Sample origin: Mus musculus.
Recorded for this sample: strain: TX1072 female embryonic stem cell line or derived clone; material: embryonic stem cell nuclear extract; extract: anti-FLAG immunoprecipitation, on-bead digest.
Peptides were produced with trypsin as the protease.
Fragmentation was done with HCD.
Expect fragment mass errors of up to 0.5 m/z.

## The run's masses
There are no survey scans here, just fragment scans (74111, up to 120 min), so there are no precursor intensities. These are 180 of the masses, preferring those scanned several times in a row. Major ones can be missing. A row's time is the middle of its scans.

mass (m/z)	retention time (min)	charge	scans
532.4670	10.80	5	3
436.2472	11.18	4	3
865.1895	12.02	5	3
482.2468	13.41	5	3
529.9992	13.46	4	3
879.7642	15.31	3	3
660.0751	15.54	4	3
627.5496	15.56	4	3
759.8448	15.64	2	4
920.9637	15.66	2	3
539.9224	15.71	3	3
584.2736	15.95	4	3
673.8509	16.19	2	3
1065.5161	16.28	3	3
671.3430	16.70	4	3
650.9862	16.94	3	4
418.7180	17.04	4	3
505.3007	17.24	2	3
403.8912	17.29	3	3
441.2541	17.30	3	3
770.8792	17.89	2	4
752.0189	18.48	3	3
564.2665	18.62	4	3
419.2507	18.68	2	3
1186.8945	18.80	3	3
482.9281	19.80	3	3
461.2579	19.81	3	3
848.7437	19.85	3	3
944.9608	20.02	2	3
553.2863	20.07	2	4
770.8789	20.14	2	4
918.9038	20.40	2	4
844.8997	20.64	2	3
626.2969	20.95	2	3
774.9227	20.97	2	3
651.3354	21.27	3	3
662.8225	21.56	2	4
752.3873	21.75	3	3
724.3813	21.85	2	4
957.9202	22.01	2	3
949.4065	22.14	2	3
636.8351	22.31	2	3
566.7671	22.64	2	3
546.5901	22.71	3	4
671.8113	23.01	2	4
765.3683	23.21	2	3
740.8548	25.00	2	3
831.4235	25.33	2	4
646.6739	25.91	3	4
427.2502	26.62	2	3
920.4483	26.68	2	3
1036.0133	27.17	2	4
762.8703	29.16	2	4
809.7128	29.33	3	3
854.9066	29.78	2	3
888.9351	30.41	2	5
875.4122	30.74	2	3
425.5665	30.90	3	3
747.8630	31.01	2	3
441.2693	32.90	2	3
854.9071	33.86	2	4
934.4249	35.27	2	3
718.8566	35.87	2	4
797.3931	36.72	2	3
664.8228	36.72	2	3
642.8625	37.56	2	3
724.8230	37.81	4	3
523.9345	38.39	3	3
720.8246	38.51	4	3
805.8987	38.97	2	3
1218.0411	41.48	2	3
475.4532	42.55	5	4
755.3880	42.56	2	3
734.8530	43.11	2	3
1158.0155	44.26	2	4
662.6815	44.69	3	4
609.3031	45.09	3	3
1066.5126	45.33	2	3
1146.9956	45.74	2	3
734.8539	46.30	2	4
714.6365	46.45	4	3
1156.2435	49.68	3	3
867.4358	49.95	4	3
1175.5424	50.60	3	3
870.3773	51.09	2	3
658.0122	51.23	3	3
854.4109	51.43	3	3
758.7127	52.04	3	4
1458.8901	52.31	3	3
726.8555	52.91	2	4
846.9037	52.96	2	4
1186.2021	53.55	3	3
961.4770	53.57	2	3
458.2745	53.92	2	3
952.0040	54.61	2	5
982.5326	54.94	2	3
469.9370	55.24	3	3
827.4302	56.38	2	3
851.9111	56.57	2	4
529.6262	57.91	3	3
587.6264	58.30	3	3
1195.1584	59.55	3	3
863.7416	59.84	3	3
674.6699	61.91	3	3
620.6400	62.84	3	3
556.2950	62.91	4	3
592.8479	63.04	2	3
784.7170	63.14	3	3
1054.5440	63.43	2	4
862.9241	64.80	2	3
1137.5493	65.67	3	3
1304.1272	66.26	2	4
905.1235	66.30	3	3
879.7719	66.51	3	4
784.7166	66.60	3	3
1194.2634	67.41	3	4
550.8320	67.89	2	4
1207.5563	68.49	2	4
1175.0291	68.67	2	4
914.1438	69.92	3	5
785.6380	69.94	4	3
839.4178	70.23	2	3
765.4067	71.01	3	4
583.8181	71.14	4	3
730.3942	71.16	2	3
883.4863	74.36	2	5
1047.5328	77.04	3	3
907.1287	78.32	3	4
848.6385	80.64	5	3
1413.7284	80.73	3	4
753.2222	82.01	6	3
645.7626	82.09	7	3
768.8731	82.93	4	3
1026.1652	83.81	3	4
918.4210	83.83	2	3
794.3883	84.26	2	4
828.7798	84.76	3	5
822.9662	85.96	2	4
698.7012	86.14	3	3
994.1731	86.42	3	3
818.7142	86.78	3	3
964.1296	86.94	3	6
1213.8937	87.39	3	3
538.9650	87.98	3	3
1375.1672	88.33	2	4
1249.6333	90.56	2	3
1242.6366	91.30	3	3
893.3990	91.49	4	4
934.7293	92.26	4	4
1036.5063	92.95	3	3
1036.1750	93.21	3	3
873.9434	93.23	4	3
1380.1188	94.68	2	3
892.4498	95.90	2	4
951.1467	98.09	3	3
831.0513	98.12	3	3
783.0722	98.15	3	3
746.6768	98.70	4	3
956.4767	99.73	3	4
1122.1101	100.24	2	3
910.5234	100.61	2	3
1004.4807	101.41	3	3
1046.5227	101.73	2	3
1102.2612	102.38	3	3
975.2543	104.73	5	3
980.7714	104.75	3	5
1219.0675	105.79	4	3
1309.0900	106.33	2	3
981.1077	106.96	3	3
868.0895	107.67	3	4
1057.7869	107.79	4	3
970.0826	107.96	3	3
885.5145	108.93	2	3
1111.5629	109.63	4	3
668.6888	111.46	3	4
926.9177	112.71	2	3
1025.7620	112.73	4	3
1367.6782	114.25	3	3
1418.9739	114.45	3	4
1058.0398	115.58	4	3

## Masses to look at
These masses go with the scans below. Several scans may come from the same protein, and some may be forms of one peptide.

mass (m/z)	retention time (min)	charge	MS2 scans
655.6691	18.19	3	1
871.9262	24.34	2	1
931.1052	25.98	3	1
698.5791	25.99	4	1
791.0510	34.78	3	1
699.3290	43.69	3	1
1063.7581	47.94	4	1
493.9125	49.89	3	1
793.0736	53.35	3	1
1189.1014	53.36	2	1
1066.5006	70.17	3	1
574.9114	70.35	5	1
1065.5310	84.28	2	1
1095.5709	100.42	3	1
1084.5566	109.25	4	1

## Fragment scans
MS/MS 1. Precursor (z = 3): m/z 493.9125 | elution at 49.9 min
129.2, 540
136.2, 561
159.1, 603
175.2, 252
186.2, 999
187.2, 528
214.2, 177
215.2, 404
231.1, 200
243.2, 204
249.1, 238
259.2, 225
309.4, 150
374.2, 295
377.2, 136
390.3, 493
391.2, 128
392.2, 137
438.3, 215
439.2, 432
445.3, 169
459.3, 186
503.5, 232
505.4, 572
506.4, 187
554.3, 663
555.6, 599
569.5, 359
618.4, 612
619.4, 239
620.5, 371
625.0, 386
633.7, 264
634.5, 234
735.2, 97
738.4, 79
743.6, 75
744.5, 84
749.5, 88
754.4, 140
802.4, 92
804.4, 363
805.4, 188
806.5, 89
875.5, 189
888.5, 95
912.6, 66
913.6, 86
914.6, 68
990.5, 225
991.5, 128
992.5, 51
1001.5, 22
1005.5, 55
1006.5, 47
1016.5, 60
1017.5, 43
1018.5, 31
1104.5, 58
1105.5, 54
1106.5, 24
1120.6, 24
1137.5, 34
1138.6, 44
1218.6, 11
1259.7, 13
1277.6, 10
Identified fragments: 129.2 [y_1-H2O] | 159.1 [W immonium] | 186.2 [a_2] | 214.2 [b_2] | 390.3 [y_3] | 391.2 [y_3 isotope] | 438.3 [y_7^2+] | 505.4 [y_4] | 506.4 [y_4 isotope] | 569.5 [y_9^2+] | 618.4 [y_5] | 619.4 [y_5 isotope] | 625.0 [y_10-H2O^2+] | 633.7 [y_10^2+] | 804.4 [y_6] | 805.4 [y_6 isotope] | 875.5 [y_7] | 990.5 [y_8] | 991.5 [y_8 isotope] | 1120.6 [y_9-NH3] | 1137.5 [y_9]
Candidate: NVEFDAWLDSRK
Confidence: 99%

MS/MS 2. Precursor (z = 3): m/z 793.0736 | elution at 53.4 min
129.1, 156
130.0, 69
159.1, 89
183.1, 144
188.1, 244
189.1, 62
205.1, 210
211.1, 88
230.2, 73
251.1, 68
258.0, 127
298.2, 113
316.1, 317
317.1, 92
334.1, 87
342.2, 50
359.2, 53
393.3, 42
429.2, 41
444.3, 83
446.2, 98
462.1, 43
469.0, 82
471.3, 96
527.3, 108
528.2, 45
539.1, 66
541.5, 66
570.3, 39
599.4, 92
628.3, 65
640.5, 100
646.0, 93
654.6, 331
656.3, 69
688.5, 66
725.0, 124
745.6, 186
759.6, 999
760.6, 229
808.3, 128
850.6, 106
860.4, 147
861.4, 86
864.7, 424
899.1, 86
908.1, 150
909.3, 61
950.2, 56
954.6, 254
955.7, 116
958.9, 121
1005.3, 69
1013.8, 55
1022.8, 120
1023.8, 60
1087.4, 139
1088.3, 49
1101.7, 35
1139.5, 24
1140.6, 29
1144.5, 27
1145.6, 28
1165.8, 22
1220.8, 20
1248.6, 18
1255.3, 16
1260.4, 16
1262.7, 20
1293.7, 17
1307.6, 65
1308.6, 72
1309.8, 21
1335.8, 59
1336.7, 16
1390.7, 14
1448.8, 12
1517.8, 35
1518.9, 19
Identified fragments: 159.1 [W immonium] | 183.1 [b_2-NH3] | 205.1 [y_1] | 316.1 [y_2-H2O] | 334.1 [y_2] | 342.2 [b_4] | 444.3 [y_3-H2O] | 462.1 [y_3] | 469.0 [b_14^3+ or b_9-H2O^2+] | 471.3 [b_5] | 570.3 [b_11^2+] | 599.4 [b_6] | 654.6 [b_13^2+] | 759.6 [b_15^2+] | 808.3 [b_16^2+] | 860.4 [y_7] | 861.4 [y_7 isotope] | 864.7 [b_17^2+] | 899.1 [b_18-H2O^2+] | 908.1 [b_18^2+] | 958.9 [b_19^2+] | 1022.8 [b_20^2+] | 1087.4 [b_21^2+] | 1139.5 [b_11] | 1307.6 [b_13] | 1517.8 [b_15] | 1518.9 [b_15 isotope]
Candidate: KAAAEKPEEQGPAPLPISTQEW
Confidence: 99%

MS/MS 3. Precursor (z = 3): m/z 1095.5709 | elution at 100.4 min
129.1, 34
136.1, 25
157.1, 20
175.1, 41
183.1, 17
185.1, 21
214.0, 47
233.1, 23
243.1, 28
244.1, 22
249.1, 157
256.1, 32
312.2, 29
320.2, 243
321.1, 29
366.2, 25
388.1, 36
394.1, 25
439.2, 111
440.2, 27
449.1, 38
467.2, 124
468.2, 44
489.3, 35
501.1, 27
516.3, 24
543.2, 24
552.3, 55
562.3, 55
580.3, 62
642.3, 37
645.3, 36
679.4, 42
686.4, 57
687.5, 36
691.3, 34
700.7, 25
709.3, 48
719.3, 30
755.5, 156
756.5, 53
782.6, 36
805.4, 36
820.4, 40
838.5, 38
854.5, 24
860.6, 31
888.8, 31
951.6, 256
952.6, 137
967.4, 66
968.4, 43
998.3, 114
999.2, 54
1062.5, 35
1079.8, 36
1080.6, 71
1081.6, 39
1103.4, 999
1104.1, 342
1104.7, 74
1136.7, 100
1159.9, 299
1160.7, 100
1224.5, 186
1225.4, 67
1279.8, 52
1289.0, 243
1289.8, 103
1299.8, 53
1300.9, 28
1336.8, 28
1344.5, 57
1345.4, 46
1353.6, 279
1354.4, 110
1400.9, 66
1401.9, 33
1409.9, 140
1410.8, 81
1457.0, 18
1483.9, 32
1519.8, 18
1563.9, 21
Identified fragments: 136.1 [Y immonium] | 157.1 [y_1-H2O] | 175.1 [y_1] | 249.1 [b_2] | 320.2 [b_3] | 439.2 [a_4] | 467.2 [b_4] | 468.2 [b_4 isotope] | 552.3 [a_5] | 562.3 [b_5-H2O] | 580.3 [b_5] | 691.3 [b_6-H2O] | 709.3 [b_6] | 755.5 [y_7] | 756.5 [y_7 isotope] | 820.4 [b_7-H2O] | 838.5 [b_7] | 854.5 [y_8] | 860.6 [y_16^2+] | 951.6 [y_9] | 952.6 [y_9 isotope] | 967.4 [b_8] | 968.4 [b_8 isotope] | 998.3 [y_19^2+] | 1062.5 [b_9-H2O] | 1079.8 [y_10] | 1080.6 [b_9] | 1081.6 [b_9 isotope] | 1103.4 [y_21^2+ or b_20^2+] | 1136.7 [y_11] | 1159.9 [y_22^2+] | 1224.5 [y_23^2+] | 1289.0 [y_24^2+] | 1299.8 [y_12] | 1300.9 [y_12 isotope] | 1353.6 [y_25^2+] | 1400.9 [y_13] | 1401.9 [y_13 isotope] | 1409.9 [y_26^2+] | 1563.9 [y_14]
Candidate: TM[Oxidation]AFLEEELPITACGVYTYGKPVPGLVTLR
Confidence: 99%

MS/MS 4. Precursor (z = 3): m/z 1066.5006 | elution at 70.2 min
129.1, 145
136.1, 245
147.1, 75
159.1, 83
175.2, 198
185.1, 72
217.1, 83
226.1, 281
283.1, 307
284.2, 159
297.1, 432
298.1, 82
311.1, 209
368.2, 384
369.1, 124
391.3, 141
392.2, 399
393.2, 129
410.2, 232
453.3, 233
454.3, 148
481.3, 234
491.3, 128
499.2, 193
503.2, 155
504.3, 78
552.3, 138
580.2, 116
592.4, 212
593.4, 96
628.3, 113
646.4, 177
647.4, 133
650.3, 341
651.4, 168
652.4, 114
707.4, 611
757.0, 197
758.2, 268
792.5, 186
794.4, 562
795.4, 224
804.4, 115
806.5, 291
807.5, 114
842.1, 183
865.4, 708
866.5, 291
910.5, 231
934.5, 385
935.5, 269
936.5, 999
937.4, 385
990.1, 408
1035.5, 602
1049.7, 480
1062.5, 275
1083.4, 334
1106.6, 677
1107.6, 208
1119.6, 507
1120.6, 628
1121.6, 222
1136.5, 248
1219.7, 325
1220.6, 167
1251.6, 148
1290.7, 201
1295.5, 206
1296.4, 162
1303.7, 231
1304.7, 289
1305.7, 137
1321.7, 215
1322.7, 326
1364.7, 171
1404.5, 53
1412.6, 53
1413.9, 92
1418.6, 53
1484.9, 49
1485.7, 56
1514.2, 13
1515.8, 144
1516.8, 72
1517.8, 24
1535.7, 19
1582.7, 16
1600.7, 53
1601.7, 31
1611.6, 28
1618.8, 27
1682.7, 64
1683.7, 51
Identified fragments: 136.1 [Y immonium] | 175.2 [y_1] | 391.3 [y_3-H2O] | 392.2 [y_3-NH3 or b_6^2+] | 491.3 [b_4-NH3] | 650.3 [y_6] | 651.4 [y_6 isotope] | 707.4 [y_7] | 757.0 [b_13^2+] | 758.2 [y_16^2+] | 794.4 [y_8] | 795.4 [y_8 isotope] | 806.5 [b_14^2+] | 842.1 [b_15^2+] | 865.4 [y_9] | 866.5 [y_9 isotope] | 936.5 [y_10] | 937.4 [y_10 isotope] | 990.1 [b_18^2+] | 1035.5 [y_11] | 1083.4 [b_8] | 1106.6 [y_12] | 1107.6 [y_12 isotope] | 1219.7 [y_13] | 1220.6 [y_13 isotope] | 1251.6 [b_10] | 1290.7 [y_14] | 1418.6 [y_15] | 1515.8 [y_16] | 1611.6 [b_14] | 1682.7 [b_15] | 1683.7 [b_15 isotope]
Candidate: FCQEFQHYPAM[Oxidation]GGVAPQALAVAASGPGSSFR
Confidence: 99%

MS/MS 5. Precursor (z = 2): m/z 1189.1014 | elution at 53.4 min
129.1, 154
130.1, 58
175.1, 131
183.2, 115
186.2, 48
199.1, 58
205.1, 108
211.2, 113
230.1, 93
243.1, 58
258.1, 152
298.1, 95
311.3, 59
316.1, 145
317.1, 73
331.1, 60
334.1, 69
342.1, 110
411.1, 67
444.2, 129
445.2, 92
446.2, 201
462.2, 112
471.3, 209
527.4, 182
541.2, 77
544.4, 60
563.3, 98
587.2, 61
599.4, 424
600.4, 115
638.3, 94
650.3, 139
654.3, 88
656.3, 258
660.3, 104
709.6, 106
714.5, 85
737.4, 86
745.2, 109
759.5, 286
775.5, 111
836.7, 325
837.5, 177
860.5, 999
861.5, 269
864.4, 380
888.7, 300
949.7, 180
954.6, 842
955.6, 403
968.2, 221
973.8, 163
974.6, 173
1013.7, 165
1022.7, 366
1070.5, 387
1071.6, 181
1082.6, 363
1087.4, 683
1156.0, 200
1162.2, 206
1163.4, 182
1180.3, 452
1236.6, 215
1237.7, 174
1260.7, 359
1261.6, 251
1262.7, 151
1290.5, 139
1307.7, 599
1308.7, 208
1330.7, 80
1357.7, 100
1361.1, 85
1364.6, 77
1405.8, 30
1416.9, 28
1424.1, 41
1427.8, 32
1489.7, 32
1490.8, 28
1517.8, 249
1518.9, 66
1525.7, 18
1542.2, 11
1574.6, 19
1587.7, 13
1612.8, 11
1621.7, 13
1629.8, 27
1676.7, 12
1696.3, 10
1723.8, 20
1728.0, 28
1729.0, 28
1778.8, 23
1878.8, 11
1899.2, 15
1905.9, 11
The same neutral mass as scan 2, in a different charge state and at about the same time. The peaks in common include that scan's b_15^2+, b_17^2+, b_20^2+, b_21^2+, y_1, y_2, y_3 and y_7.
Identified fragments: 183.2 [b_2-NH3] | 205.1 [y_1] | 243.1 [a_3] | 316.1 [y_2-H2O] | 334.1 [y_2] | 342.1 [b_4] | 444.2 [y_3-H2O] | 462.2 [y_3] | 471.3 [b_5] | 563.3 [y_4] | 599.4 [b_6] | 600.4 [b_6 isotope] | 650.3 [y_5] | 759.5 [b_15^2+] | 860.5 [y_7] | 861.5 [y_7 isotope] | 864.4 [b_17^2+] | 954.6 [b_9] | 955.6 [b_9 isotope] | 1022.7 [b_20^2+] | 1070.5 [y_9] | 1071.6 [y_9 isotope] | 1082.6 [b_10] | 1087.4 [b_21^2+] | 1180.3 [parent-H2O^2+] | 1236.6 [b_12] | 1237.7 [b_12 isotope] | 1307.7 [b_13] | 1308.7 [b_13 isotope] | 1405.8 [y_13-H2O] | 1517.8 [b_15] | 1518.9 [b_15 isotope] | 1728.0 [b_17] | 1729.0 [b_17 isotope] | 1778.8 [y_16]
Candidate: KAAAEKPEEQGPAPLPISTQEW
Confidence: 99%

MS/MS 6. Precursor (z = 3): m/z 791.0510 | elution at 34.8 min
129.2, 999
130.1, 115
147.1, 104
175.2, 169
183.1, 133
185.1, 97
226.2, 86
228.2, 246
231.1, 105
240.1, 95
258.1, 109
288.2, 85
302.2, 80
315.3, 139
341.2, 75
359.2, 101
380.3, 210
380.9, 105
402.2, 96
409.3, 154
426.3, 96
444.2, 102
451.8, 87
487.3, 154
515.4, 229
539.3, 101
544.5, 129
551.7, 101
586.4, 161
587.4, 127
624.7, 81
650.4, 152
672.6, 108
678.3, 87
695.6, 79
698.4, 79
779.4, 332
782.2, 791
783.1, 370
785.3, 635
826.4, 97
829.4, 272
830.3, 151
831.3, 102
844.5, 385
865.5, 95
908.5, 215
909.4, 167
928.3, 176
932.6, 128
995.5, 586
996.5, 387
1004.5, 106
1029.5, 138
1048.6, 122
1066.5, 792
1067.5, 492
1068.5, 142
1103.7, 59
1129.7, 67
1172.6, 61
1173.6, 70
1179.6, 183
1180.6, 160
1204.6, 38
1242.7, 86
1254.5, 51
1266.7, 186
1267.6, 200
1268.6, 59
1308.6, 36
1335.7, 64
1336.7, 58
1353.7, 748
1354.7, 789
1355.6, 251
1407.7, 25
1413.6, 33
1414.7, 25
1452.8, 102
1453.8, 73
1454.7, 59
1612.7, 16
Identified fragments: no assignments
Candidate: no confident match

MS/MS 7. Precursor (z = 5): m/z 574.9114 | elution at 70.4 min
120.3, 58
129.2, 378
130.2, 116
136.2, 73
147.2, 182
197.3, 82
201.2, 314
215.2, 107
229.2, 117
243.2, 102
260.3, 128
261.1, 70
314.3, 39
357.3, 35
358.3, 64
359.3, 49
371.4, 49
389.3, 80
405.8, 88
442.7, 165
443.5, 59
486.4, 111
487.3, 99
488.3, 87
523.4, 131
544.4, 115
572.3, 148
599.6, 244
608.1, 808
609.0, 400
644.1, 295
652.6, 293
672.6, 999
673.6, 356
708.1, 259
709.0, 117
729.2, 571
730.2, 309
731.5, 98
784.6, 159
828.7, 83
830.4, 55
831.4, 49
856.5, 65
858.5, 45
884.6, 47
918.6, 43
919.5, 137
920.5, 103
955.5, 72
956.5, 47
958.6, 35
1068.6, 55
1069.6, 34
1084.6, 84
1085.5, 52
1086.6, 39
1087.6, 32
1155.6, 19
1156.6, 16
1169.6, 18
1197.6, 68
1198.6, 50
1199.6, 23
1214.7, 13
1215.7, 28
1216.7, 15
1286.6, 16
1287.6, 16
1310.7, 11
Identified fragments: 120.3 [F immonium] | 129.2 [y_1-H2O] | 147.2 [y_1] | 486.4 [b_4] | 544.4 [y_9^2+] | 599.6 [y_5] | 955.5 [a_8] | 1215.7 [y_10] | 1216.7 [y_10 isotope]
Candidate: QLEDQLQQKSKEISQFVNKPNLQK
Confidence: 95%

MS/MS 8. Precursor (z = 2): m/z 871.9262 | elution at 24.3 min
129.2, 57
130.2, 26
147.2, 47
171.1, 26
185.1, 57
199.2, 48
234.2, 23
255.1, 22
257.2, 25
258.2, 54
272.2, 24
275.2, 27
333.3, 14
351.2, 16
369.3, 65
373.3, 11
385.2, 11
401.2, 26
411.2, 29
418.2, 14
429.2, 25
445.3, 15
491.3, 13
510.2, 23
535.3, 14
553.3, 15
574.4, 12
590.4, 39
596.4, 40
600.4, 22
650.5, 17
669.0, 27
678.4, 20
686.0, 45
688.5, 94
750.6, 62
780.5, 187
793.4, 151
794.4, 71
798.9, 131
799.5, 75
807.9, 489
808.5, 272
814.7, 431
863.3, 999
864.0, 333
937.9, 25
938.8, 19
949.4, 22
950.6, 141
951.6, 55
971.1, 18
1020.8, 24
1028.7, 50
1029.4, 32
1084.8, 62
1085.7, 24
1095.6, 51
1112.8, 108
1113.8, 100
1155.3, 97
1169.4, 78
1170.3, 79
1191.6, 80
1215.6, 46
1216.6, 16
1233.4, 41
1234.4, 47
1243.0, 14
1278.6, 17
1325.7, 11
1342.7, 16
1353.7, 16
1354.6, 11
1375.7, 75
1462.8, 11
Identified fragments: 129.2 [y_1-H2O] | 147.2 [y_1] | 255.1 [b_2-NH3] | 272.2 [b_2] | 401.2 [b_3] | 574.4 [y_5] | 678.4 [b_5] | 793.4 [b_6] | 798.9 [b_13^2+] | 814.7 [y_13^2+] | 863.3 [parent-H2O^2+] | 949.4 [b_7] | 950.6 [y_8] | 951.6 [y_8 isotope] | 1169.4 [b_9]
Candidate: DRENYDRGYSNLLK
Confidence: 99%

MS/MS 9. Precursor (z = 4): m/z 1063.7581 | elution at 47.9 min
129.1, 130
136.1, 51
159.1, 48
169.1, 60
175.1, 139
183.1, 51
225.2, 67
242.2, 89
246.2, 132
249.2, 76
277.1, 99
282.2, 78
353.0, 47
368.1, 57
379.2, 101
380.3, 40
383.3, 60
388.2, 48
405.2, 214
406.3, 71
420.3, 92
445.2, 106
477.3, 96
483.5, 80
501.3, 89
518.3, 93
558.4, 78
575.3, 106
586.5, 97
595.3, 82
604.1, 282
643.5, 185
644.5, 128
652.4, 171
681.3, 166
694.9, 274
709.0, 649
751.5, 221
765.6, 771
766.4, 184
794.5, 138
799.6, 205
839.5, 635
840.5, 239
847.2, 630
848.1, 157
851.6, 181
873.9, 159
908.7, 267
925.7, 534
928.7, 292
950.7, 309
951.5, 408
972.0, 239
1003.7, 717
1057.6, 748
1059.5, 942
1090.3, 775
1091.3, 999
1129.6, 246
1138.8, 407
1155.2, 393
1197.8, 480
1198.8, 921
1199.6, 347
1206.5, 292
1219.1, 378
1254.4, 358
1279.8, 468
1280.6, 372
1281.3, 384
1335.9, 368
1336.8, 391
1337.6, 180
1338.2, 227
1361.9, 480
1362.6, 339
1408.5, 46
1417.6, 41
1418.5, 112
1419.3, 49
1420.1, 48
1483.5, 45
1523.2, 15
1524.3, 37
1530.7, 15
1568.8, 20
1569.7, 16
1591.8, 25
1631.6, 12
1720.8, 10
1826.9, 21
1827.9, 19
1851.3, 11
Identified fragments: 136.1 [Y immonium] | 175.1 [y_1] | 225.2 [b_2-NH3] | 242.2 [b_2] | 379.2 [b_3] | 420.3 [y_7^2+] | 477.3 [y_4] | 575.3 [y_9^2+] | 604.1 [b_10^2+] | 652.4 [b_11^2+] | 709.0 [b_12^2+] | 751.5 [y_12^2+] | 765.6 [b_13^2+] | 799.6 [y_21^3+] | 839.5 [y_7] | 840.5 [y_7 isotope] | 847.2 [b_14^2+] | 851.6 [y_14^2+] | 928.7 [b_15^2+] | 972.0 [b_16^2+] | 1091.3 [y_19^2+ or b_9] | 1155.2 [y_20^2+] | 1198.8 [y_21^2+] | 1206.5 [b_10] | 1219.1 [b_21^2+ or y_31^3+] | 1361.9 [y_23^2+] | 1418.5 [y_24^2+] | 1483.5 [b_26^2+]
Candidate: IQHSMHYGHDPLLYYSQTAGHILSSQHFYPQHSSQR with an M+1 precursor
Confidence: 98%

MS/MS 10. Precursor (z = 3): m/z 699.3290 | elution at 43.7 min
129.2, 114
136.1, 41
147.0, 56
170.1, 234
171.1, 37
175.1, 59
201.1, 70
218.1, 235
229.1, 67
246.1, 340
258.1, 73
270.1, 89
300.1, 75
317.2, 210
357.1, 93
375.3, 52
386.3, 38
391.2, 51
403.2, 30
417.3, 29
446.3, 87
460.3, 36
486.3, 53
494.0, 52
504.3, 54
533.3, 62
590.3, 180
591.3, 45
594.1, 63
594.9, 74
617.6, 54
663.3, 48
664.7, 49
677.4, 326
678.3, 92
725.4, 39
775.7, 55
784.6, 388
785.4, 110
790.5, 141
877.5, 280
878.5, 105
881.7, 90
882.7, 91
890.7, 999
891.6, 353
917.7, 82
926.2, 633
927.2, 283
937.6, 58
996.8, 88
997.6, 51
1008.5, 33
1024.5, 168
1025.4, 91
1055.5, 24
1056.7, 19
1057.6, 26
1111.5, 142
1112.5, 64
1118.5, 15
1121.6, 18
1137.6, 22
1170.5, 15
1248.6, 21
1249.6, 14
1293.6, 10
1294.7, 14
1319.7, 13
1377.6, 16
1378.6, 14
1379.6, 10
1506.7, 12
Identified fragments: 129.2 [y_1-H2O] | 147.0 [y_1] | 218.1 [a_2] | 229.1 [b_2-NH3] | 246.1 [b_2] | 300.1 [b_3-NH3] | 317.2 [b_3] | 403.2 [y_3] | 594.1 [y_14^3+] | 594.9 [b_10^2+] | 663.3 [y_5] | 784.6 [y_12^2+] | 881.7 [y_14-H2O^2+] | 890.7 [y_14^2+] | 926.2 [y_15^2+] | 1024.5 [b_9-NH3] | 1025.4 [b_9-NH3 isotope] | 1055.5 [y_8] | 1056.7 [y_8 isotope] | 1170.5 [y_9]
Candidate: NMAPDLRQDFNMMEQKK
Confidence: 90%
Other candidates: ESVNSEECIITGATAEESVK [5%]
More than one sequence is compatible with the scan.

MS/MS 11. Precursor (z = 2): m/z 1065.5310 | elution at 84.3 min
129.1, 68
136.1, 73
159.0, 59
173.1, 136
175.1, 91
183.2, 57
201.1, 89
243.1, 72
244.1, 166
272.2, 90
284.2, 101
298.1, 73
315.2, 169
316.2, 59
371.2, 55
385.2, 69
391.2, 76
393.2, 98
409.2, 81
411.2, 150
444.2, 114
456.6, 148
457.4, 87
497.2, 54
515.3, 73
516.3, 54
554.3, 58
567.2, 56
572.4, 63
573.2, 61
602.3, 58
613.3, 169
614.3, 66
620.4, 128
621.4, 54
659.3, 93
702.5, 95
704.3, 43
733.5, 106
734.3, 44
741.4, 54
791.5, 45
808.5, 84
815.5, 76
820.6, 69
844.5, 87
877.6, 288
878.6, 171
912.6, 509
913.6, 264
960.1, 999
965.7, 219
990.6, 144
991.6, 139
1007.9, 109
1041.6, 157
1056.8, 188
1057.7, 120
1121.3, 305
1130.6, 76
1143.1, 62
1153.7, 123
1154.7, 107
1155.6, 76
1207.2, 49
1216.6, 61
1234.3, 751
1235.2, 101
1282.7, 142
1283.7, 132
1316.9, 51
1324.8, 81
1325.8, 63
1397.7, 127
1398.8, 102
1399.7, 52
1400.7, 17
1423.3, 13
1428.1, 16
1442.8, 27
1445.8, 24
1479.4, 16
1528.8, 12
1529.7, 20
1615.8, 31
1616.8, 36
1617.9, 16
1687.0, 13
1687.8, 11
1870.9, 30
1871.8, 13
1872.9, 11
Identified fragments: 129.1 [y_1-H2O] | 136.1 [Y immonium] | 173.1 [a_2] | 183.2 [b_2-H2O] | 201.1 [b_2] | 298.1 [b_3-NH3] | 315.2 [b_3] | 444.2 [b_4] | 497.2 [b_5-H2O] | 515.3 [b_5] | 602.3 [b_6] | 620.4 [y_5] | 621.4 [y_5 isotope] | 733.5 [y_6] | 734.3 [y_6 isotope] | 808.5 [y_14^2+] | 820.6 [y_7] | 877.6 [y_8] | 878.6 [y_8 isotope] | 965.7 [y_17^2+] | 990.6 [y_9] | 1056.8 [parent-H2O^2+] | 1153.7 [y_10] | 1154.7 [y_10 isotope] | 1282.7 [y_11] | 1283.7 [y_11 isotope] | 1397.7 [y_12] | 1398.8 [y_12 isotope] | 1528.8 [y_13] | 1615.8 [y_14] | 1616.8 [y_14 isotope]
Candidate: SLNEASMDEYLGSLGLFRK
Confidence: 99%

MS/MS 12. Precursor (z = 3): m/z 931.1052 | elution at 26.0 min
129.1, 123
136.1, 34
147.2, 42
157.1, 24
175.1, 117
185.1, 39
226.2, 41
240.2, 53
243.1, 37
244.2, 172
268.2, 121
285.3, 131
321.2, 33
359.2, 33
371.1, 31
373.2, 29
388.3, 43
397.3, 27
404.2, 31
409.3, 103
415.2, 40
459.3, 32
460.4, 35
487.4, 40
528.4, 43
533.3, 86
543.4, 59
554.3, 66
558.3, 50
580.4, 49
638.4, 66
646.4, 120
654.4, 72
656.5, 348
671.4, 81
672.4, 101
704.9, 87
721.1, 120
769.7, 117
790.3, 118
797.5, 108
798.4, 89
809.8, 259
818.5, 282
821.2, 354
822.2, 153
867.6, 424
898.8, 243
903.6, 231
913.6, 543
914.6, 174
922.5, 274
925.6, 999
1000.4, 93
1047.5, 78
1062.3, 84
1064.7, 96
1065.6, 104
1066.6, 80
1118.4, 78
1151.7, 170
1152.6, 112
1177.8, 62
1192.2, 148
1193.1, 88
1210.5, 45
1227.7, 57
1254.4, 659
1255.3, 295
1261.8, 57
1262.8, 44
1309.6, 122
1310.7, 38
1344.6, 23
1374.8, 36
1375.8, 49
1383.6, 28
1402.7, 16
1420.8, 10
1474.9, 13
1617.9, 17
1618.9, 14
Identified fragments: 136.1 [Y immonium] | 157.1 [y_1-H2O] | 175.1 [y_1] | 268.2 [b_2-NH3] | 285.3 [b_2] | 409.3 [y_3] | 528.4 [b_4-NH3] | 704.9 [b_11^2+] | 769.7 [b_12^2+] | 821.2 [y_13^2+] | 1062.3 [b_17^2+] | 1151.7 [b_9] | 1152.6 [b_9 isotope] | 1192.2 [b_19^2+] | 1227.7 [b_20^2+] | 1254.4 [y_10 or y_20^2+] | 1383.6 [y_11]
Candidate: KRPYNSIYETREPTEEEMEAYR
Confidence: 99%

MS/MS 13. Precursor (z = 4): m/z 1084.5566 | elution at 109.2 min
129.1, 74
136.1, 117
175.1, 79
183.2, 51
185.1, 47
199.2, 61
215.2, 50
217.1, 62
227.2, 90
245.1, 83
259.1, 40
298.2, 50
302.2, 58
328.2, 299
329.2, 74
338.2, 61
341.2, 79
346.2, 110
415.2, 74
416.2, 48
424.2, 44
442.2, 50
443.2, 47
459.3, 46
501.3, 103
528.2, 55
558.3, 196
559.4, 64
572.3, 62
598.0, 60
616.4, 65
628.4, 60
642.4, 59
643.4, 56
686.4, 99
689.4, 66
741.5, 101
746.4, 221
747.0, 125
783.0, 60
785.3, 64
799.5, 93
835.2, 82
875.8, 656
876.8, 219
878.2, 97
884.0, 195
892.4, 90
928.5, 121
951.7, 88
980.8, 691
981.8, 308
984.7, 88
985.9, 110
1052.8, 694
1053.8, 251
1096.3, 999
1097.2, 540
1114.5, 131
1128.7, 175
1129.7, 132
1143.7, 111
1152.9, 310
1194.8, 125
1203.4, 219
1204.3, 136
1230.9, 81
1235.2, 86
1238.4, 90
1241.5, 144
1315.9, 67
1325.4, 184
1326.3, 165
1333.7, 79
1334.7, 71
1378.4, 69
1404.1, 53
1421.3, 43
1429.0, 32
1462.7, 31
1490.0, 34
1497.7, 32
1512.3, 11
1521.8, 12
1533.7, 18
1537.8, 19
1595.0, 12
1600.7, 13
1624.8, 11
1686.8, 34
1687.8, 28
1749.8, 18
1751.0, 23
Identified fragments: 136.1 [Y immonium] | 175.1 [y_1] | 199.2 [a_2] | 227.2 [b_2] | 328.2 [b_3] | 415.2 [a_4] | 501.3 [y_4] | 558.3 [y_5] | 559.4 [y_5 isotope] | 642.4 [b_6] | 686.4 [y_6] | 741.5 [b_7] | 799.5 [y_7] | 875.8 [y_15^2+] | 892.4 [b_16^2+] | 928.5 [y_8] | 980.8 [y_17^2+] | 1052.8 [y_19^2+] | 1096.3 [y_20^2+] | 1128.7 [y_10] | 1129.7 [y_10 isotope] | 1143.7 [y_21-H2O^2+] | 1152.9 [y_21^2+] | 1203.4 [y_22^2+] | 1325.4 [y_24^2+] | 1333.7 [b_12] | 1334.7 [b_12 isotope] | 1686.8 [b_15] | 1687.8 [b_15 isotope]
Candidate: LLTDQAVDKDSFYCSPFTISGSPLPYTFITVEIKGPTQR
Confidence: 99%

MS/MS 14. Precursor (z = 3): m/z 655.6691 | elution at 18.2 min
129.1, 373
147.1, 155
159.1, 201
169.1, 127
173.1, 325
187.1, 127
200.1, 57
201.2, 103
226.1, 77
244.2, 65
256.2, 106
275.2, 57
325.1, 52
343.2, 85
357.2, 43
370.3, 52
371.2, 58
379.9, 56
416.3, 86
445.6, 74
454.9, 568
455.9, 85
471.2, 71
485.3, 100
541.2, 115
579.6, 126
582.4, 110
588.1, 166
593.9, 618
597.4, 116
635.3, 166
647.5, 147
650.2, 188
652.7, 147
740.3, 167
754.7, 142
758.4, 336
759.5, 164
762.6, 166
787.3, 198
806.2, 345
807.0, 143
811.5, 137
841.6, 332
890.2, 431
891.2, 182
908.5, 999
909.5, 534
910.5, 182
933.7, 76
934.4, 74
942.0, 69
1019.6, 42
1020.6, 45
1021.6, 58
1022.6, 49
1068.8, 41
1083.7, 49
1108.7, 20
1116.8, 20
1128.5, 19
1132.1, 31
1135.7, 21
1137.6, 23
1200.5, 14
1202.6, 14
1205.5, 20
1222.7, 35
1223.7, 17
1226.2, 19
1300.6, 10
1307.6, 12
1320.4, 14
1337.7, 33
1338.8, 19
Identified fragments: 129.1 [y_1-H2O] | 147.1 [y_1] | 159.1 [a_2] | 169.1 [b_2-H2O] | 187.1 [b_2] | 256.2 [a_3] | 275.2 [y_2] | 454.9 [y_8^2+] | 593.9 [y_17^3+] | 762.6 [y_14^2+] | 806.2 [y_15^2+] | 811.5 [y_7] | 841.6 [y_16^2+] | 890.2 [y_17^2+] | 908.5 [y_8] | 909.5 [y_8 isotope] | 933.7 [y_18^2+] | 1021.6 [y_9] | 1135.7 [y_10] | 1137.6 [b_12-NH3] | 1222.7 [y_11] | 1337.7 [y_12] | 1338.8 [y_12 isotope]
Candidate: VSPASSVDSNIPSSQAYKK
Confidence: 99%

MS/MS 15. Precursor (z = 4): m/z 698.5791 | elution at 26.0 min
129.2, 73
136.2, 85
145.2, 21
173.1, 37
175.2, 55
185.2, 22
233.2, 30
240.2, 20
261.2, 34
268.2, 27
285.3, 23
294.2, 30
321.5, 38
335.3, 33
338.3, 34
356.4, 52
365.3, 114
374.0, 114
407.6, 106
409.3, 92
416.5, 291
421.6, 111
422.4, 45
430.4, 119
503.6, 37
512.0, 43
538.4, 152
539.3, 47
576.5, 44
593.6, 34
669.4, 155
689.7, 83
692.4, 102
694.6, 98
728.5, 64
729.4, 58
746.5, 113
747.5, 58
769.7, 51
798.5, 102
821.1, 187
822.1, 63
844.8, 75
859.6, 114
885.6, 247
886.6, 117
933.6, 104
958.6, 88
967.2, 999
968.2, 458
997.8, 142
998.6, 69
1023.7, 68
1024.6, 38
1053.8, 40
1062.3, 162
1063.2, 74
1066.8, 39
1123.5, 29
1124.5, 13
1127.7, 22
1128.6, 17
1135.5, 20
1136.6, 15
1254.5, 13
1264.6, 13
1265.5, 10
The same neutral mass as scan 12, at another charge and at about the same time. The peaks in common include scan 12's b_2, b_12^2+, b_17^2+, y_1, y_3 and y_13^2+.
Identified fragments: 136.2 [Y immonium] | 175.2 [y_1] | 268.2 [b_2-NH3] | 285.3 [b_2] | 335.3 [y_5^2+] | 338.3 [y_2] | 365.3 [b_3-NH3] | 374.0 [b_6^2+] | 409.3 [y_3] | 430.4 [b_7^2+] | 512.0 [b_8^2+] | 538.4 [y_4] | 539.3 [y_4 isotope] | 576.5 [b_9^2+] | 669.4 [y_5] | 692.4 [y_11^2+] | 728.5 [b_6-H2O] | 746.5 [b_6] | 747.5 [b_6 isotope] | 769.7 [b_12^2+] | 798.5 [y_6] | 821.1 [y_13^2+] | 859.6 [b_7] | 885.6 [y_14^2+] | 967.2 [y_15^2+] | 997.8 [b_16^2+] | 1023.7 [y_16^2+] | 1062.3 [b_17^2+] | 1127.7 [b_18^2+]
Candidate: KRPYNSIYETREPTEEEMEAYR
Confidence: 99%

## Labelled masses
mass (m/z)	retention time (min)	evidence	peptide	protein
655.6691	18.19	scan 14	VSPASSVDSNIPSSQAYKK	Aff4
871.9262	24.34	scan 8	DRENYDRGYSNLLK	Ddx5
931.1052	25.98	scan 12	KRPYNSIYETREPTEEEMEAYR	Slu7
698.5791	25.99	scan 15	KRPYNSIYETREPTEEEMEAYR	Slu7
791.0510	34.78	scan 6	unlabelled	-
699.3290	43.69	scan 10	NMAPDLRQDFNMMEQKK	-
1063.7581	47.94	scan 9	IQHSMHYGHDPLLYYSQTAGHILSSQHFYPQHSSQR with an M+1 precursor	Alg13
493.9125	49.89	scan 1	NVEFDAWLDSRK	Alg13
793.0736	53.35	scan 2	KAAAEKPEEQGPAPLPISTQEW	Sinhcaf
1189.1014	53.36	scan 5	KAAAEKPEEQGPAPLPISTQEW	Sinhcaf
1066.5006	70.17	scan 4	FCQEFQHYPAM[Oxidation]GGVAPQALAVAASGPGSSFR	Pzp
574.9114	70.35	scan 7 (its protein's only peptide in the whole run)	QLEDQLQQKSKEISQFVNKPNLQK	Golgb1 (rests on one peptide)
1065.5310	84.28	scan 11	SLNEASMDEYLGSLGLFRK	Alg13
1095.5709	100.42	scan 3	TM[Oxidation]AFLEEELPITACGVYTYGKPVPGLVTLR	Pzp
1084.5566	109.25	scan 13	LLTDQAVDKDSFYCSPFTISGSPLPYTFITVEIKGPTQR	Pzp

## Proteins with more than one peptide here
- Scans 1, 9 and 11: 3 peptides of UDP-N-acetylglucosamine transferase subunit ALG13 (Alg13, Q9D8C3). These scans cover residues 210-228, 461-472 and 609-644 of its 1166 residues.
- Scans 3, 4 and 13: 3 peptides of Pregnancy zone protein (Pzp, Q61838). These scans cover residues 73-111, 236-265 and 688-718 of its 1495 residues.